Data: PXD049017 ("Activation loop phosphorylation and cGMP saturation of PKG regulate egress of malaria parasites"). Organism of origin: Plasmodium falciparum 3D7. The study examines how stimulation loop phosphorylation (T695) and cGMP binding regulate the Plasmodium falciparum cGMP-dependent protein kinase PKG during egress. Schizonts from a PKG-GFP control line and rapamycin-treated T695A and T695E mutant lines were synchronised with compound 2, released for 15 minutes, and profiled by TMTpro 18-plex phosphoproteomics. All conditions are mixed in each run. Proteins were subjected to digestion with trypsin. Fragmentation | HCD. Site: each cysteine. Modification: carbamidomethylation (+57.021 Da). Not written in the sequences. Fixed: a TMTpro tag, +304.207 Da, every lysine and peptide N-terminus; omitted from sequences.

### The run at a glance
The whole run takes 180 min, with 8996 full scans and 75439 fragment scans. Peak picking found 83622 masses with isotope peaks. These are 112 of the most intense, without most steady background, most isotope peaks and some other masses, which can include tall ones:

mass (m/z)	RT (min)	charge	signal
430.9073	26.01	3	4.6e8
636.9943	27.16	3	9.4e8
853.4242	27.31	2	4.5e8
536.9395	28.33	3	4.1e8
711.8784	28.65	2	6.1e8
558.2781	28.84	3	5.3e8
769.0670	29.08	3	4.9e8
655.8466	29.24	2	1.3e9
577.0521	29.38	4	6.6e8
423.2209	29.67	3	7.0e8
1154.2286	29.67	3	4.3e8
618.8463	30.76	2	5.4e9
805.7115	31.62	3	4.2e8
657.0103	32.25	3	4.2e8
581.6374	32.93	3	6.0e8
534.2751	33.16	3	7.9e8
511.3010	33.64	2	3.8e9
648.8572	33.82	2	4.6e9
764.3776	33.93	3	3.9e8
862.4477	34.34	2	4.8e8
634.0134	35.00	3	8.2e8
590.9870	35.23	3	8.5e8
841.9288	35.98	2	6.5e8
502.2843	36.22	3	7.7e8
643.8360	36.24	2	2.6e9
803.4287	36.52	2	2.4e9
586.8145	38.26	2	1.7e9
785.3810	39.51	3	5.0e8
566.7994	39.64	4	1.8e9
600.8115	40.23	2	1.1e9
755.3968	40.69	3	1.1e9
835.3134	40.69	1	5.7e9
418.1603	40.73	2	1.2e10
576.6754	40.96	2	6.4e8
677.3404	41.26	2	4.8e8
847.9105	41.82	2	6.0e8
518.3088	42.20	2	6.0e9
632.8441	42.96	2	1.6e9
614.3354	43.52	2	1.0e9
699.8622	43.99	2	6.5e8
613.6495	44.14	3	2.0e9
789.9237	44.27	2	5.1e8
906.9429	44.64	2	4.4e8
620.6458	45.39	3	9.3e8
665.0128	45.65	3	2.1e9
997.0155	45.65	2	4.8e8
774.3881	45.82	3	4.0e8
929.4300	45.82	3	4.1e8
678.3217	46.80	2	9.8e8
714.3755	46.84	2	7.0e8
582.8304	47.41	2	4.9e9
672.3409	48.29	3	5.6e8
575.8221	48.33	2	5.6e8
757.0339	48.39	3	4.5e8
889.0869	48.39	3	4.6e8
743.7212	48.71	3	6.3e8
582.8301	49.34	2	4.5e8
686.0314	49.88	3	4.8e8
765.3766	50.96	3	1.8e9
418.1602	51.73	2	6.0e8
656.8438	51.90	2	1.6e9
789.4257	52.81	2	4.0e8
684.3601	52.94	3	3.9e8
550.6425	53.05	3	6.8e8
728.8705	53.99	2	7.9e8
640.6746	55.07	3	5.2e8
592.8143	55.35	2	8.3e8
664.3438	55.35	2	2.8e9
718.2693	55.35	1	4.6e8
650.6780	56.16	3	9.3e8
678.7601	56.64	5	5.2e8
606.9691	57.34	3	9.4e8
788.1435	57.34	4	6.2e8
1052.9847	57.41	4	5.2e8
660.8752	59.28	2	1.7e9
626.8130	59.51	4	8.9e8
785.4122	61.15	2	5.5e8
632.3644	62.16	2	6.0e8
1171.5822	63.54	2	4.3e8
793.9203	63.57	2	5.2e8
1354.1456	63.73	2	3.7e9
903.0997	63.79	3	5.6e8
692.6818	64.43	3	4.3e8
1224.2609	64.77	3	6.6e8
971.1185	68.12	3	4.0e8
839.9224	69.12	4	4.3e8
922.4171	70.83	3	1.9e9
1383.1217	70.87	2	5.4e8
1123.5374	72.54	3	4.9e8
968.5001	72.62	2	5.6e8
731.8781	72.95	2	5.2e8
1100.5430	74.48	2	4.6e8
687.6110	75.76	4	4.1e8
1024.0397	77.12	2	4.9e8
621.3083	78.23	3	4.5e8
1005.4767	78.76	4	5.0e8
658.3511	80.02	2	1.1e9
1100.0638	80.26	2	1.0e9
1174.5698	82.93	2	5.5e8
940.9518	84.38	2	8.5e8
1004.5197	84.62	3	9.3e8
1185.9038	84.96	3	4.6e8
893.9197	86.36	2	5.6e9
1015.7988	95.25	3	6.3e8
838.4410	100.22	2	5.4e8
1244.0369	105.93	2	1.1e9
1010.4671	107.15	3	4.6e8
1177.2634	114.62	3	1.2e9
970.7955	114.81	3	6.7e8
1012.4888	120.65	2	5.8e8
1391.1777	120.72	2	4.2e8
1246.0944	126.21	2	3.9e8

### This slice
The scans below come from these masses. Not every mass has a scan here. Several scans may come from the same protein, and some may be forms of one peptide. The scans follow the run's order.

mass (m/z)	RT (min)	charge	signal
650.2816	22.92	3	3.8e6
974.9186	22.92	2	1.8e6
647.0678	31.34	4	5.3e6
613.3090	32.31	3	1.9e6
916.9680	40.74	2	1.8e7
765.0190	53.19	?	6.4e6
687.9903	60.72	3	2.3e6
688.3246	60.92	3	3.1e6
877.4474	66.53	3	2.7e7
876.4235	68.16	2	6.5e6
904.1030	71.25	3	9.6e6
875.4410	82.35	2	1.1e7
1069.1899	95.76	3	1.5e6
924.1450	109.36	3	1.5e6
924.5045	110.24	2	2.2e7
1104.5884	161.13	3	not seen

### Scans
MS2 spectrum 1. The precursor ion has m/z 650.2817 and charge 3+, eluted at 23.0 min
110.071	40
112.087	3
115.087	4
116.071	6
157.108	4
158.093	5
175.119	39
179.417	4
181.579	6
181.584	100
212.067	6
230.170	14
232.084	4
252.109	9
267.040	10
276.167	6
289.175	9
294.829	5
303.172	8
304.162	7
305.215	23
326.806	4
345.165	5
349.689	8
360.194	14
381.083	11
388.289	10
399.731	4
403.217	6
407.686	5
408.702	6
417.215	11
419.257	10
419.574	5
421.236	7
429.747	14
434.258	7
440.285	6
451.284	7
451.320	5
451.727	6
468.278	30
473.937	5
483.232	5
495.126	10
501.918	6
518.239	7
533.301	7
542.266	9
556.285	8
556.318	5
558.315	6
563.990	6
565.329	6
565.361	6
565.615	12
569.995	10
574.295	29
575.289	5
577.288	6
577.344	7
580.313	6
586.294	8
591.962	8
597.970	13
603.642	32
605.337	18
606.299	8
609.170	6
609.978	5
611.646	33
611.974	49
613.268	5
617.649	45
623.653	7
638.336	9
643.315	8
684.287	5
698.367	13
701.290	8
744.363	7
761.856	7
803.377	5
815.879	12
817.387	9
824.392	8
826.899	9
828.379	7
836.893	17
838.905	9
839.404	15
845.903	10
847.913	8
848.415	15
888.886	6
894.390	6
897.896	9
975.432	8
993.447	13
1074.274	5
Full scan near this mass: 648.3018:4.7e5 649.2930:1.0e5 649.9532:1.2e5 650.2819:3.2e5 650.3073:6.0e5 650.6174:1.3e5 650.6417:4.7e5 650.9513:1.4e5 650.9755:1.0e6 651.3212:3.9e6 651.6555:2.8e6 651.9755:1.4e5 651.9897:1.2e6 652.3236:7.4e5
Interpreted peaks: imm H at 110.07, y1 at 175.12, b1 at 468.28, y5 at 574.30, tag ion at 305.22, b2 at 605.34, b3^2 at 360.19, b5 at 993.45, b4^2 at 417.22, b2^2 at 303.17, y6-98 at 643.32, y5-18 at 556.29, y7-98 at 744.36, a2 at 577.34, b4-17^2 at 408.70, y2 at 276.17, a1 at 440.29, y1-17 at 158.09, y1-18 at 157.11, imm R-17 at 112.09
Candidates:
1. YHNNCNTS[Phospho]PSNTR, probable, 95%

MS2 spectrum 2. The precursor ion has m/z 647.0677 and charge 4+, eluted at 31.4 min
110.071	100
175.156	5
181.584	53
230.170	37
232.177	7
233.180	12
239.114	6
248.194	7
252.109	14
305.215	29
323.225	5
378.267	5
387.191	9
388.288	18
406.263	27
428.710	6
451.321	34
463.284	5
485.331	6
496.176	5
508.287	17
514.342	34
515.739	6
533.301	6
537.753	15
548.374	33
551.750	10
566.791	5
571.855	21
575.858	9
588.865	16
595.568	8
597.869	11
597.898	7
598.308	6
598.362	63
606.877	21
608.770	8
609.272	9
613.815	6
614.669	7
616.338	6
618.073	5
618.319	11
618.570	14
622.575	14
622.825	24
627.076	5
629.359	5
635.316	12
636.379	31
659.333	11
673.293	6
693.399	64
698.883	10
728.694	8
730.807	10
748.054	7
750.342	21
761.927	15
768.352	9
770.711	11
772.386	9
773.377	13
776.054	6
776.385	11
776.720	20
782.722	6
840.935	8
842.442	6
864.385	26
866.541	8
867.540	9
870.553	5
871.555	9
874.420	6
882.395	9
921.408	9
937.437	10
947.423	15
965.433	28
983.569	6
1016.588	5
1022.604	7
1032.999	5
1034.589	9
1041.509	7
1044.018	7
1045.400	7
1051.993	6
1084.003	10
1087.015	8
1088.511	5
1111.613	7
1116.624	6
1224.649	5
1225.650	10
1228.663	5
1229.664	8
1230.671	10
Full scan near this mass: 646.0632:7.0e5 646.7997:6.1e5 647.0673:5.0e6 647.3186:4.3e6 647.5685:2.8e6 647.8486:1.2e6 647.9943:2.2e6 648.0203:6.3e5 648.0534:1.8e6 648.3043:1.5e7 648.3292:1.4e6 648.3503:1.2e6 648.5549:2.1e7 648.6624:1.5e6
Interpreted peaks: imm H at 110.07, y7^2 at 693.40, y4^2 at 514.34, y1 at 451.32, y6^2 at 636.38, tag ion at 305.22, b6-98 at 965.43, b1 at 406.26, b5-98 at 864.39, precursor-98^4 M+1 at 622.83, y5^2 at 571.86, b4-98 at 750.34, y8^3 at 508.29, y8^2 at 761.93, precursor-98^4 at 622.58, b3-98 at 635.32, b7-98^2 at 551.75, b10-98^2 at 730.81, b8-98^2 M+1 at 609.27, b8-98^2 at 608.77, y13-98^2 at 1041.51, b6-18 at 1045.40, b9-98^2 at 673.29, internal HNED at 496.18, a1 at 378.27
Candidates:
1. TCS[Phospho]DNTHNEDGSKK, likely, 75%
2. TCSDNT[Phospho]HNEDGSKK, unlikely, 25%

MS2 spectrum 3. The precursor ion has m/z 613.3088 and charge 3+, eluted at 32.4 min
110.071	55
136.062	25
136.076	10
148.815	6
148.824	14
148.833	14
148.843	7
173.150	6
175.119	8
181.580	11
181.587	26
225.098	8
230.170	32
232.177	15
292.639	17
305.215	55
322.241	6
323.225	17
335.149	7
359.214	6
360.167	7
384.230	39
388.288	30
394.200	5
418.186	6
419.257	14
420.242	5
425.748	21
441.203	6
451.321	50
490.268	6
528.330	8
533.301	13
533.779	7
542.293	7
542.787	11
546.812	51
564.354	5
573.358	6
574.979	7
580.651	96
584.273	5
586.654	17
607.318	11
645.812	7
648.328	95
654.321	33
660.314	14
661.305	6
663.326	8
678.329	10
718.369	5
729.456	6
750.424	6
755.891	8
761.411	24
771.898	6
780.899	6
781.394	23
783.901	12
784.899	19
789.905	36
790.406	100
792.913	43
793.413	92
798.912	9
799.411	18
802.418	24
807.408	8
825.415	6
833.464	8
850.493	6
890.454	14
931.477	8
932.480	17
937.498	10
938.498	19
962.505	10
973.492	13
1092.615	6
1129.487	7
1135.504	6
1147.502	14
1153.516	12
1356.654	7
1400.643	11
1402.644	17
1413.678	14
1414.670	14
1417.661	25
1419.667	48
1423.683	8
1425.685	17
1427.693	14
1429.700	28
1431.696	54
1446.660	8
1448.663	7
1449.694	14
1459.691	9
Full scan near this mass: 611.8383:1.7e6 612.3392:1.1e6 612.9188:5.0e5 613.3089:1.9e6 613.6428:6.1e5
Interpreted peaks: precursor-98^3 at 580.65, b3 at 648.33, tag ion at 305.22, y6-98^2 at 546.81, y1 at 451.32, y8 at 1419.67, y3^2 at 384.23, b4 at 761.41, y4-98^2 at 425.75, y8-17 at 1402.64, b1 at 419.26, b5 at 890.45, b2 at 533.30, b6-98 at 973.49, y5-98^2 at 490.27, y3-17 at 750.42, y6-98 at 1092.62, y4-98 at 850.49
Candidates:
1. NNDLET[Phospho]CRK, confident, 99%

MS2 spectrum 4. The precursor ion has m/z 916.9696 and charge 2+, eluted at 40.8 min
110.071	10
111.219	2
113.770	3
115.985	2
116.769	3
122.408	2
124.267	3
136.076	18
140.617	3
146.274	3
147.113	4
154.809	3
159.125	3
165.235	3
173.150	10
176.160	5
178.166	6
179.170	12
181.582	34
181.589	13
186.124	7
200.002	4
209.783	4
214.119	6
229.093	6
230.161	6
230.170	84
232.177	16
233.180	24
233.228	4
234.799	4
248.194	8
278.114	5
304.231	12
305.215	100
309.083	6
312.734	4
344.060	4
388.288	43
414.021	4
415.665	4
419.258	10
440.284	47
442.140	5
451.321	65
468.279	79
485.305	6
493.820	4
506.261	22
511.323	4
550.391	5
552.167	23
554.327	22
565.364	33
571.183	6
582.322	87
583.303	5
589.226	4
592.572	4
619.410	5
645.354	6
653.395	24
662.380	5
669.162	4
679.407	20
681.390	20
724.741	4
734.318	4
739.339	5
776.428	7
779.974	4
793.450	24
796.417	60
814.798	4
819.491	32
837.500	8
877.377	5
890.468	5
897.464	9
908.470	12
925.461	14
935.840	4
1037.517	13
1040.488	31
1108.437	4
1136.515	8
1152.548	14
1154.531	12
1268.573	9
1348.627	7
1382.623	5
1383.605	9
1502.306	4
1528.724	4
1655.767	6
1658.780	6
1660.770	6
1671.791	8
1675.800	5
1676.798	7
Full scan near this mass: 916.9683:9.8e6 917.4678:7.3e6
Interpreted peaks: tag ion at 305.22, b2 at 582.32, b1 at 468.28, y1 at 451.32, b4 at 796.42, a1 at 440.28, y2 at 565.36, b6 at 1040.49, a3 at 653.40, y4 at 793.45, a2 at 554.33, y3 at 679.41, b3 at 681.39, imm Y at 136.08, b5 at 925.46, y7 at 1152.55, y6 at 1037.52, b7 at 1154.53, y5 at 908.47, a5 at 897.46, b8 at 1268.57, b7-18 at 1136.52, internal NV-28 at 186.12, y4-17 at 776.43, y9-17 at 1348.63, internal NN at 229.09, internal NV at 214.12, y3-17 at 662.38, y5-18 at 890.47, b9 at 1382.62
Candidates:
1. YNVDEDNNNK, confident, 99%

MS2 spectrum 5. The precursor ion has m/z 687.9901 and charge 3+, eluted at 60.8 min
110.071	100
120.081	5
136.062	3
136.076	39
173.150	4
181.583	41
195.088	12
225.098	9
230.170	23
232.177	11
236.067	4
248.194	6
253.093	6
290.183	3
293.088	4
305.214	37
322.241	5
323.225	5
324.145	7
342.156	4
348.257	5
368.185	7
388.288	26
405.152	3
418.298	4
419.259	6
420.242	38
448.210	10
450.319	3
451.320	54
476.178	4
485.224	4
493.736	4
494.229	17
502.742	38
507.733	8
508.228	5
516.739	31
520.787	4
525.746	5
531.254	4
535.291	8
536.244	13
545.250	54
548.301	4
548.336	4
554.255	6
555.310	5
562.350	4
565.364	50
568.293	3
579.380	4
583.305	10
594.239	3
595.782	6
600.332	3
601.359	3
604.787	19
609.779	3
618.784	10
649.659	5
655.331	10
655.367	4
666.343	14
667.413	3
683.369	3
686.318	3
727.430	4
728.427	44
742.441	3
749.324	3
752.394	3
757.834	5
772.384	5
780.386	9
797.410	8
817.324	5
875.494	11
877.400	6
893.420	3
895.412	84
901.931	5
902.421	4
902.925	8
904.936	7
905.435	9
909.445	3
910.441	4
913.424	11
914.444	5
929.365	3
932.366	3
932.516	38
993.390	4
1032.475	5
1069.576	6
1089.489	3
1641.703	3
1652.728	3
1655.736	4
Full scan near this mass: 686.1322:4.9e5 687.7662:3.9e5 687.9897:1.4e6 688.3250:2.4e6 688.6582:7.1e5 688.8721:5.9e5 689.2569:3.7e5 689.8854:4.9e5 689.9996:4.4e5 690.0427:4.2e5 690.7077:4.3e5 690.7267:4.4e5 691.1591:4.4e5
Interpreted peaks: imm H at 110.07, b5-98 at 895.41, y1 at 451.32, b7-98^2 at 545.25, y2 at 565.36, y3 at 728.43, imm Y at 136.08, y5 at 932.52, b1 at 420.24, tag ion at 305.21, b6-98^2 at 516.74, b3-98 at 666.34, internal HG at 195.09, y4 at 875.49, b8-98^2 at 618.78, b2 at 583.31, precursor-98^3 at 655.33, internal DH-28 at 225.10, b4-98 at 780.39, y6^2 at 535.29, internal DH at 253.09, y6 at 1069.58, imm F at 120.08, a2 at 555.31, b6-98 at 1032.48, b5 at 993.39, y2-17 at 548.34, internal HGF at 342.16, b7^2 at 594.24, b7-98 at 1089.49
Candidates:
1. DYT[Phospho]NDHGFYNK, confident, 99%

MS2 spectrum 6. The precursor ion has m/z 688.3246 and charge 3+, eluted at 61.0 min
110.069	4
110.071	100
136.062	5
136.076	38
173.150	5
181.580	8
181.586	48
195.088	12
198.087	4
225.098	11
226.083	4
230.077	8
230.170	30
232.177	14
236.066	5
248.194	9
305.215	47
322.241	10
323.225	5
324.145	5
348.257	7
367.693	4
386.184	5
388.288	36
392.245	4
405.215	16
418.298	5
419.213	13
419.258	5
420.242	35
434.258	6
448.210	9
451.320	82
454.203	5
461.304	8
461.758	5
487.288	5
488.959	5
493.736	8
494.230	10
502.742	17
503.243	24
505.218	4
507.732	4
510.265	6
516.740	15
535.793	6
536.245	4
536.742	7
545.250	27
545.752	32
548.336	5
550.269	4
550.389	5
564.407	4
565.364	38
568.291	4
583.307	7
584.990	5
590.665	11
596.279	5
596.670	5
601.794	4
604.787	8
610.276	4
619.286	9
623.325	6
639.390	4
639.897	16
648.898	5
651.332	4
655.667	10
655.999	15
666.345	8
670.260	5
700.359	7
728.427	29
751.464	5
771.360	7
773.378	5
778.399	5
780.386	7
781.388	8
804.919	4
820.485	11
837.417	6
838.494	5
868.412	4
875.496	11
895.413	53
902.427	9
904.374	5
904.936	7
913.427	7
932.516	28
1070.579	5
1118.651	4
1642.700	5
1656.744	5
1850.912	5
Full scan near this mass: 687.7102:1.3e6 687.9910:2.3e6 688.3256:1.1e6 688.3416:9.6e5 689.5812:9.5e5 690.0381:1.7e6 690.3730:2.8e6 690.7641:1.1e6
Interpreted peaks: imm H at 110.07, y1 at 451.32, b5-98 at 895.41, tag ion at 305.22, y2 at 565.36, imm Y at 136.08, b1 at 420.24, b7-98^2 M+1 at 545.75, y3 at 728.43, y5 at 932.52, b7-98^2 at 545.25, b6-98^2 at 516.74, internal HG at 195.09, y4 at 875.50, b4-98 M+1 at 781.39, b3-98 at 666.35, internal ND at 230.08, b4-98 at 780.39, b2 at 583.31, y2-17 at 548.34, a1 at 392.25, internal HGFY at 505.22
Candidates:
1. DYT[Phospho]NDHGFYNK as its M+1 isotope, probable, 95%

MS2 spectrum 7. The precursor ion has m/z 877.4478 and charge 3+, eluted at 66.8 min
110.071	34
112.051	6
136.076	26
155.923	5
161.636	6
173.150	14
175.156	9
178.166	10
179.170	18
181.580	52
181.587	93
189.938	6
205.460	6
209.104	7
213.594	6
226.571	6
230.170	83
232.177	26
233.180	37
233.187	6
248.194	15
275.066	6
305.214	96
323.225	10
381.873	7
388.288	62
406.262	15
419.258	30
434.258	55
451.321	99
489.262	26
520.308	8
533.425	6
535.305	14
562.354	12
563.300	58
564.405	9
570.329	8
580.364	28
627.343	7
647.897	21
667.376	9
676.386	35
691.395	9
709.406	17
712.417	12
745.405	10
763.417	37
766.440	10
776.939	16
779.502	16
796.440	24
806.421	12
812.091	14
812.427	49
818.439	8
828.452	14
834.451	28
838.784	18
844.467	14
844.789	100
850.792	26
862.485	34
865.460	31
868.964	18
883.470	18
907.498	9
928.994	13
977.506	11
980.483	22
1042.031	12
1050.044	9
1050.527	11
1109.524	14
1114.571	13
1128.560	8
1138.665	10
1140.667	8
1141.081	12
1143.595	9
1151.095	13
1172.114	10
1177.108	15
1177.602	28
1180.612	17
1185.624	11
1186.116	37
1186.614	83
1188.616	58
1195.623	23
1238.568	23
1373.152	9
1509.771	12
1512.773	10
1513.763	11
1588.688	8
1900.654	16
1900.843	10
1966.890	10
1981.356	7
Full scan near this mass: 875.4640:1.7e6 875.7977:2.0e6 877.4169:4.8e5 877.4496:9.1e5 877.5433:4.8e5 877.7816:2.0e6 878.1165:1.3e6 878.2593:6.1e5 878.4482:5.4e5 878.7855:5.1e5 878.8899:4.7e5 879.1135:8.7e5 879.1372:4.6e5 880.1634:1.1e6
Interpreted peaks: precursor-98^3 at 844.79, y1 at 451.32, tag ion at 305.21, b2 at 563.30, b1 at 434.26, b4 at 763.42, b3 at 676.39, b5 at 862.49, y5-98 at 865.46, b9^2 at 834.45, y2 at 580.36, y4 at 796.44, y8-98 at 1238.57, y6-98 at 980.48, b6^2 at 647.90, b10-98^2 at 868.96, y3 at 709.41, b8^2 at 776.94, a1 at 406.26, y7-98 at 1109.52, a2 at 535.31, b5-18 at 844.47, y11-98^2 at 928.99, b7^2 at 712.42, internal KEED at 806.42, y2-18 at 562.35, b4-18 at 745.41, y3-18 at 691.40
Candidates:
1. EELSVKEEDS[Phospho]SEEK, confident, 98%

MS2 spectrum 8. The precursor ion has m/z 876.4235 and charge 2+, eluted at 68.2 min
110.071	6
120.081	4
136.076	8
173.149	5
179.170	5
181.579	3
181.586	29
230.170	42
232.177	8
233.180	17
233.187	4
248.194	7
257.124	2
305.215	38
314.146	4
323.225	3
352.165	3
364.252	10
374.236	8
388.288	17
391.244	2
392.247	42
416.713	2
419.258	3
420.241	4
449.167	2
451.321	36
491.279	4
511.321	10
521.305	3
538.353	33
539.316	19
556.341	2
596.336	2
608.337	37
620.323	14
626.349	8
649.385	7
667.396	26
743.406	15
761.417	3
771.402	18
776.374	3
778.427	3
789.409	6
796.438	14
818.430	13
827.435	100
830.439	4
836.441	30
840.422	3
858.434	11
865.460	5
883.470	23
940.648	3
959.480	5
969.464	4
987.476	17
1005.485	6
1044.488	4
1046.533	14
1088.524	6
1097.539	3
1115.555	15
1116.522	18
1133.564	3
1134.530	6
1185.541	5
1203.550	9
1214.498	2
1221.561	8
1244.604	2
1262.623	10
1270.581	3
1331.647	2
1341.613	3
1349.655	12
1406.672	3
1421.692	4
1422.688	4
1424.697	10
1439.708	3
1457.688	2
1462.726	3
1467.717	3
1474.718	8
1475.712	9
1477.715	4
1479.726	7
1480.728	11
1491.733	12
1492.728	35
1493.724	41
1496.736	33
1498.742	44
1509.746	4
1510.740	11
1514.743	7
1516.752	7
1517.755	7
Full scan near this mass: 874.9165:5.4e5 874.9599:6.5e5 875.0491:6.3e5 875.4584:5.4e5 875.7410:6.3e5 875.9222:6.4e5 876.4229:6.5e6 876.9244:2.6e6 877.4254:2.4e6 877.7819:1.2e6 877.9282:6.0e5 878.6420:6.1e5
Interpreted peaks: precursor-98^2 at 827.44, b1 at 392.25, tag ion at 305.22, b3-98 at 608.34, y1 at 451.32, y2 at 538.35, y3 at 667.40, y5 at 883.47, b2 at 539.32, b7-98 at 1116.52, b4-98 at 771.40, b6-98 at 987.48, y7-98 at 1115.56, y4 at 796.44, y6 at 1046.53, b5-98 at 858.43, a2 at 511.32, a1 at 364.25, y8-98 at 1262.62, b8-98 at 1203.55, imm Y at 136.08, y3-18 at 649.39, y5-18 at 865.46, imm F at 120.08, b2-18 at 521.31, y4-18 at 778.43, b7 at 1214.50
Candidates:
1. SFS[Phospho]YSEESK, likely, 80%
2. SFSYS[Phospho]EESK, unlikely, 20%

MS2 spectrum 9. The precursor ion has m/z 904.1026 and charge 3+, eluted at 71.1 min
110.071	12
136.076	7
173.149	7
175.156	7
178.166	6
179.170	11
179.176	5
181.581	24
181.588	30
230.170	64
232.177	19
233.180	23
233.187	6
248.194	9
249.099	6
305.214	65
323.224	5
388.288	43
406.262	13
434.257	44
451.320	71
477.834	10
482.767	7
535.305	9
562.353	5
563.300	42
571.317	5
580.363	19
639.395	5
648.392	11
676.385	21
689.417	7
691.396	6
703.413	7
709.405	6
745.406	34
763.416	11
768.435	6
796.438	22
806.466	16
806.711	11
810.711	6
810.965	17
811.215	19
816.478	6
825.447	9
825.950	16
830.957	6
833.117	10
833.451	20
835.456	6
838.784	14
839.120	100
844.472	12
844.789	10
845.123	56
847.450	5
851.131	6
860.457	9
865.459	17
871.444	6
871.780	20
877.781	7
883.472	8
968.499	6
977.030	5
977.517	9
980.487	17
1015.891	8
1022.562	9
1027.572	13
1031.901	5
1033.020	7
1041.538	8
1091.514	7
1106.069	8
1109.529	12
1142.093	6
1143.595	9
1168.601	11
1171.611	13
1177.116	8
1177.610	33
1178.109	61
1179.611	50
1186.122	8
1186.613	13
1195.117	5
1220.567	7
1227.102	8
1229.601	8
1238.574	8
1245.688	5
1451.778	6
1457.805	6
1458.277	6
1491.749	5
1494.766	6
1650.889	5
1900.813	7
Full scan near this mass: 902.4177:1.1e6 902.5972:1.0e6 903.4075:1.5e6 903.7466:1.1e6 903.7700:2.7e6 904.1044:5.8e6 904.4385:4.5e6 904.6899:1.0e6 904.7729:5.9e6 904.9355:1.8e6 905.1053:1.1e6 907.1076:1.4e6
Compared with scan 7, the neutral mass is about 79.96 Da heavier. The peaks in common include that scan's b1, b2, b3, y1, y2, y3 and y4.
Interpreted peaks: y1 at 451.32, tag ion at 305.21, b1 at 434.26, b2 at 563.30, b4-98 at 745.41, y4 at 796.44, b3 at 676.39, y2 at 580.36, y5-98 at 865.46, y6-98 at 980.49, b9-98^2 M+1 at 825.95, a1 at 406.26, y7-98 at 1109.53, b5-98 at 844.47, a3 at 648.39, a2 at 535.31, b9-98^2 at 825.45, y8-98 at 1238.57, b7-98^2 at 703.41, precursor-98^3 at 871.44, y3 at 709.41, y3-18 at 691.40, y2-18 at 562.35
Candidates:
1. EELS[Phospho]VKEEDS[Phospho]SEEK, probable, 95%

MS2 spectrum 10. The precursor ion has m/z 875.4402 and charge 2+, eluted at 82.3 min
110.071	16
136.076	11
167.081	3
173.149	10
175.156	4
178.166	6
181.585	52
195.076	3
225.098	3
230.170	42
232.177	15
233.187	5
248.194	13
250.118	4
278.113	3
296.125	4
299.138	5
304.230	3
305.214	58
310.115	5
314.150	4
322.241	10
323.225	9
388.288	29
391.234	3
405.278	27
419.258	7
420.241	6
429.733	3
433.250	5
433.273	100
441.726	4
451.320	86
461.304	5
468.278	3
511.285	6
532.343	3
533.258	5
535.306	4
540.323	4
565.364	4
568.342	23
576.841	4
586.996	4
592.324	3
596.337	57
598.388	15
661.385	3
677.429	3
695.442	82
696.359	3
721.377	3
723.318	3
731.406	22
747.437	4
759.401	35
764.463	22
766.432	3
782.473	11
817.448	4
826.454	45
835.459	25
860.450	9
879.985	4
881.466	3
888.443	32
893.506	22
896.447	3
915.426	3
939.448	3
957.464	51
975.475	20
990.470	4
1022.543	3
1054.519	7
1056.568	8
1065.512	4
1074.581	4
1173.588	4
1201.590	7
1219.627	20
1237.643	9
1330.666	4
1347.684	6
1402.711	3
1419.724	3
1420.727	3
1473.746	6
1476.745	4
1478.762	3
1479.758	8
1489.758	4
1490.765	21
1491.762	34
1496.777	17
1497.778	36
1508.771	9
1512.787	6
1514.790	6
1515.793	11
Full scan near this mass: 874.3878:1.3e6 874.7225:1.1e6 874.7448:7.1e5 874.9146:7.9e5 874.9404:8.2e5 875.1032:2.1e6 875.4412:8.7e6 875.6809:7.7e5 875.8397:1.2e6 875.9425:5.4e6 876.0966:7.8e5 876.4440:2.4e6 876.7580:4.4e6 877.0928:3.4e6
Interpreted peaks: b1 at 433.27, y1 at 451.32, y3 at 695.44, tag ion at 305.21, b2 at 596.34, b5-98 at 957.46, precursor-98^2 at 826.45, b3 at 759.40, b4 at 888.44, a1 at 405.28, a2 at 568.34, a3 at 731.41, y4-98 at 764.46, y5-98 at 893.51, y7-98 at 1219.63, y2 at 598.39, imm Y at 136.08, a4 at 860.45, y6-98 at 1056.57, b6-98 at 1054.52, b7-98 at 1201.59, y3-18 at 677.43
Candidates:
1. QYYES[Phospho]PFK, confident, 99%

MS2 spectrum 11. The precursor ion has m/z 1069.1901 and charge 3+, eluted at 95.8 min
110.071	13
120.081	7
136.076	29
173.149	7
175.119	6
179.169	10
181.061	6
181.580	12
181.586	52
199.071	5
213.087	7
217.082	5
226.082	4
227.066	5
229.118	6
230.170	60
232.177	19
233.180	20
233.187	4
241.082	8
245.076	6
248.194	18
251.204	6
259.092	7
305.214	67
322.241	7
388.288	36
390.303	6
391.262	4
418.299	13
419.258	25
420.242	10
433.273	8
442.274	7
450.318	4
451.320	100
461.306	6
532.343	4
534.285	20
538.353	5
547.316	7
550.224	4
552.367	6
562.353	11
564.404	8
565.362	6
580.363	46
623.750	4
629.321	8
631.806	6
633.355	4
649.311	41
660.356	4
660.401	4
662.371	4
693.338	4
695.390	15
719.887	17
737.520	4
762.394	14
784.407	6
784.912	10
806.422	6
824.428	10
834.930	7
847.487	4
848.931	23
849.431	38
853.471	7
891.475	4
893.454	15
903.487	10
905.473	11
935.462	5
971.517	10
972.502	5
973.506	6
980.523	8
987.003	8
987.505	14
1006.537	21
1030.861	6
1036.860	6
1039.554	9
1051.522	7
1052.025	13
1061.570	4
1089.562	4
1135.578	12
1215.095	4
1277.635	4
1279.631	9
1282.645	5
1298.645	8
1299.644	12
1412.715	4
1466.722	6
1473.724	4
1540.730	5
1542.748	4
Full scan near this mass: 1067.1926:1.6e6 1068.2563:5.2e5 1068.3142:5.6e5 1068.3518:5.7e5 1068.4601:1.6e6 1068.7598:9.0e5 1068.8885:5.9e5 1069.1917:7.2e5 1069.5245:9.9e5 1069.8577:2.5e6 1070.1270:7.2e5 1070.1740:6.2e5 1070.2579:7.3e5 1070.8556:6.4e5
Interpreted peaks: y1 at 451.32, tag ion at 305.21, y2 at 580.36, b3 at 649.31, b9^2 M+1 at 849.43, imm Y at 136.08, b1 at 419.26, b9^2 at 848.93, y6-98 at 1006.54, b2 at 534.29, b7^2 at 719.89, y5-98 at 893.45, y3 at 695.39, b11^2 M+1 at 987.51, b4 at 762.39, b12^2 M+1 at 1052.03, y8-98 M+1 at 1299.64, y7-98 at 1135.58, b10^2 at 905.47, y2-18 at 562.35, b8^2 M+1 at 784.91, y4 at 824.43, b11^2 at 987.00, y8-98 at 1298.65, b12^2 at 1051.52, y4-18 at 806.42, b8^2 at 784.41, b6^2 at 662.37, a1 at 391.26
Candidates:
1. NDDIKEDEELYELS[Phospho]EDEK, confident, 99%

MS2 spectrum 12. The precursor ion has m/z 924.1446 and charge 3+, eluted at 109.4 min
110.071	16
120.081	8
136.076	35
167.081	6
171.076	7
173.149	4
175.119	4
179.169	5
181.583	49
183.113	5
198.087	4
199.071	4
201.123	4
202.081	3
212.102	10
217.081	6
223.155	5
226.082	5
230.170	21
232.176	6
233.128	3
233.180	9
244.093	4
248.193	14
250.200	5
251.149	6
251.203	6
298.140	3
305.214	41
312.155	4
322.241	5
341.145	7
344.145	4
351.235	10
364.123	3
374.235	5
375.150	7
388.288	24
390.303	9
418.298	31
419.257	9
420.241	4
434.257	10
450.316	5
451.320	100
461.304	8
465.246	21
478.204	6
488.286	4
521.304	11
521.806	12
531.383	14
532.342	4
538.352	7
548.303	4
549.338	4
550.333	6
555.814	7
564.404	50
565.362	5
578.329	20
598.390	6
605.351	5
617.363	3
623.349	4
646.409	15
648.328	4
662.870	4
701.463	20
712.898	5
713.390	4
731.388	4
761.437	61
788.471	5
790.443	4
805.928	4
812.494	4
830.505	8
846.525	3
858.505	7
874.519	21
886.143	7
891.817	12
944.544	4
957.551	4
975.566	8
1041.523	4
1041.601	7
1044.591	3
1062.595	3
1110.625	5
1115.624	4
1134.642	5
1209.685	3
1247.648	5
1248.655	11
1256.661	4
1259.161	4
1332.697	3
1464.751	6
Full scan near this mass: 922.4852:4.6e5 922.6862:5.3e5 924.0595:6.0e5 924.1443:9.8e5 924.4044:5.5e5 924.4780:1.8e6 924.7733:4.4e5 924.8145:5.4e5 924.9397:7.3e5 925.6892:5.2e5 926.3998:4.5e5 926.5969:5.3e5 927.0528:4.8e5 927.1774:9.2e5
Interpreted peaks: y1 at 451.32, b4 at 761.44, y2 at 564.40, tag ion at 305.21, b1 at 418.30, b5 at 874.52, y3 at 701.46, imm H at 110.07, b3 at 646.41, b2 at 531.38, y6^2 M+1 at 521.81, b9 at 1248.66, y6^2 at 521.30, y3^2 at 351.24, internal PN at 212.10, a1 at 390.30, b6 at 975.57, y4 at 830.51, internal TSAD at 375.15, y7-98^2 at 555.81, y6 at 1041.60, internal PNE at 341.15, internal HL at 251.15, internal PNEH at 478.20, internal DT at 217.08, internal NE-18 at 226.08, y7-98 at 1110.63, internal HL-28 at 223.16, y10-98^2 at 712.90, y8-98^2 at 605.35, y5 at 944.54, internal LDD at 344.15, internal DT-18 at 199.07, y4-18 at 812.49, b6-18 at 957.55, y12-98^2 at 805.93, internal NE at 244.09, b8-18 at 1115.62, y8-98 at 1209.69, b7 at 1062.60, a5 at 846.53, b7-18 at 1044.59
Candidates:
1. LLDDITSADTNVS[Phospho]PNEHLK, confident, 99%

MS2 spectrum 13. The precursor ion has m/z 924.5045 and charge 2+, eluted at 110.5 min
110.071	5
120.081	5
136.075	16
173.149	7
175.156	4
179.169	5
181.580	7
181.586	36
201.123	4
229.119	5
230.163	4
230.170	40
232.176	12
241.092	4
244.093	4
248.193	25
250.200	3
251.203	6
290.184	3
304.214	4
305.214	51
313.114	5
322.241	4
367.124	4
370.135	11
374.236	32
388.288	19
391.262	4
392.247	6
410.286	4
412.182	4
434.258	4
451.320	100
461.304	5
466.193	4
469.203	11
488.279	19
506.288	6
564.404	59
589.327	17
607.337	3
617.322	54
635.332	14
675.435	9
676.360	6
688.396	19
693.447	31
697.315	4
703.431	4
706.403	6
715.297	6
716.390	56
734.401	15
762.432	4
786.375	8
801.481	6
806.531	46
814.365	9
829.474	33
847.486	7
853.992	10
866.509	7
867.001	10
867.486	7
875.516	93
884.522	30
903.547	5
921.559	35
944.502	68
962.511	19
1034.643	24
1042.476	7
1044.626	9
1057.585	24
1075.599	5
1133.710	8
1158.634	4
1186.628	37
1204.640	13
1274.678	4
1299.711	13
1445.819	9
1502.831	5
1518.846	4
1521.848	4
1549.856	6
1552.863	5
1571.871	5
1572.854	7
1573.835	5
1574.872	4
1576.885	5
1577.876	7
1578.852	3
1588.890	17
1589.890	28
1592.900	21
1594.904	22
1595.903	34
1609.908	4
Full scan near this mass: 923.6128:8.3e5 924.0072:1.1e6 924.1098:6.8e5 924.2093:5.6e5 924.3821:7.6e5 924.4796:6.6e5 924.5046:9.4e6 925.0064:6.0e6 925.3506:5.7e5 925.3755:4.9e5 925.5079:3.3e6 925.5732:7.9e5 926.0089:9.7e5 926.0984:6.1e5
Interpreted peaks: y1 at 451.32, precursor-98^2 at 875.52, b6-98 at 944.50, y2 at 564.40, b4-98 at 716.39, b3-98 at 617.32, tag ion at 305.21, y4 at 806.53, b8-98 at 1186.63, y5 at 921.56, b5-98 at 829.47, y3 at 693.45, b7-98 at 1057.59, y6 at 1034.64, b2-98 at 488.28, b9-98 at 1299.71, b4 at 814.37, y3-18 at 675.44, y7 at 1133.71, a4 at 786.38, b6 at 1042.48, b3 at 715.30, y5-18 at 903.55, internal EV at 229.12, internal EV-28 at 201.12, internal NE at 244.09
Candidates:
1. S[Phospho]NEVIDLELK, confident, 99%

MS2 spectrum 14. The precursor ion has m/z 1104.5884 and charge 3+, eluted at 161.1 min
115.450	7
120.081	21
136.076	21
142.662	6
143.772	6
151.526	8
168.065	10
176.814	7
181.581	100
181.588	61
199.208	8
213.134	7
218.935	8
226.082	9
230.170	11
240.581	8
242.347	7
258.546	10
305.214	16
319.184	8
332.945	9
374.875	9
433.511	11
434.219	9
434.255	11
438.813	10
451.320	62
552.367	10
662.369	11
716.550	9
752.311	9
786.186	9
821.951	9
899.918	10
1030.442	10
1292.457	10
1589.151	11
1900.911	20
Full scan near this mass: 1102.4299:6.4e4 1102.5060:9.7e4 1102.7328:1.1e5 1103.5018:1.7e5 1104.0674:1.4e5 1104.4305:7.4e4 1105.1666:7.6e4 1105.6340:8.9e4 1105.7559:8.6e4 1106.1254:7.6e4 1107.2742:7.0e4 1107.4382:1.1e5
Interpreted peaks: -
Candidates: no confident match

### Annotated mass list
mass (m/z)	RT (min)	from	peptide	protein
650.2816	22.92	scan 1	YHNNCNTS[Phospho]PSNTR	ATPase AAA-type core domain-containing protein (Q8I469)
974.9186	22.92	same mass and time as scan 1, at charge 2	YHNNCNTS[Phospho]PSNTR	ATPase AAA-type core domain-containing protein (Q8I469)
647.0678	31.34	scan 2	TCS[Phospho]DNTHNEDGSKK (site uncertain)	Uncharacterized protein (A0A5K1K8I2)
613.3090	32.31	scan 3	NNDLET[Phospho]CRK	ATPase AAA-type core domain-containing protein (Q8I469)
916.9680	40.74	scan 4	YNVDEDNNNK	U3 small nucleolar RNA-associated protein 14, putative (Q8IAN1)
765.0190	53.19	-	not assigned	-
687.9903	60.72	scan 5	DYT[Phospho]NDHGFYNK	ATPase AAA-type core domain-containing protein (Q8I469)
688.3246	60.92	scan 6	DYT[Phospho]NDHGFYNK as its M+1 isotope	ATPase AAA-type core domain-containing protein (Q8I469)
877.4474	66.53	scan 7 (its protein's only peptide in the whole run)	EELSVKEEDS[Phospho]SEEK	RuvB-like helicase (Q8ID85) (rests on one peptide)
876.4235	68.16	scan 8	SFS[Phospho]YSEESK (site uncertain)	Uncharacterized protein (A0A5K1K8I2)
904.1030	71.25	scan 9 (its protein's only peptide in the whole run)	EELS[Phospho]VKEEDS[Phospho]SEEK	RuvB-like helicase (Q8ID85) (rests on one peptide)
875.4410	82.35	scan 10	QYYES[Phospho]PFK	ATPase AAA-type core domain-containing protein (Q8I469)
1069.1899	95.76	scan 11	NDDIKEDEELYELS[Phospho]EDEK	U3 small nucleolar RNA-associated protein 14, putative (Q8IAN1)
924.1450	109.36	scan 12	LLDDITSADTNVS[Phospho]PNEHLK	U3 small nucleolar RNA-associated protein 14, putative (Q8IAN1)
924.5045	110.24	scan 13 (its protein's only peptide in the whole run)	S[Phospho]NEVIDLELK	ZIPCO (rests on one peptide)
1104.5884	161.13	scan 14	not assigned	-

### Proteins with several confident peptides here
- Scans 1, 3, 5, 6 and 10: 4 peptides of ATPase AAA-type core domain-containing protein (PF3D7_0503200, Q8I469). These scans cover residues 542-550, 576-588, 635-645 and 726-733 of its 979 residues.
- Scans 2 and 8: 2 peptides of Uncharacterized protein (PF3D7_1339300, A0A5K1K8I2). These scans cover residues 106-128 of its 275 residues.
- Scans 4, 11 and 12: 3 peptides of U3 small nucleolar RNA-associated protein 14, putative (PF3D7_0803100, Q8IAN1). These scans cover residues 749-758, 987-1005 and 1099-1116 of its 1245 residues.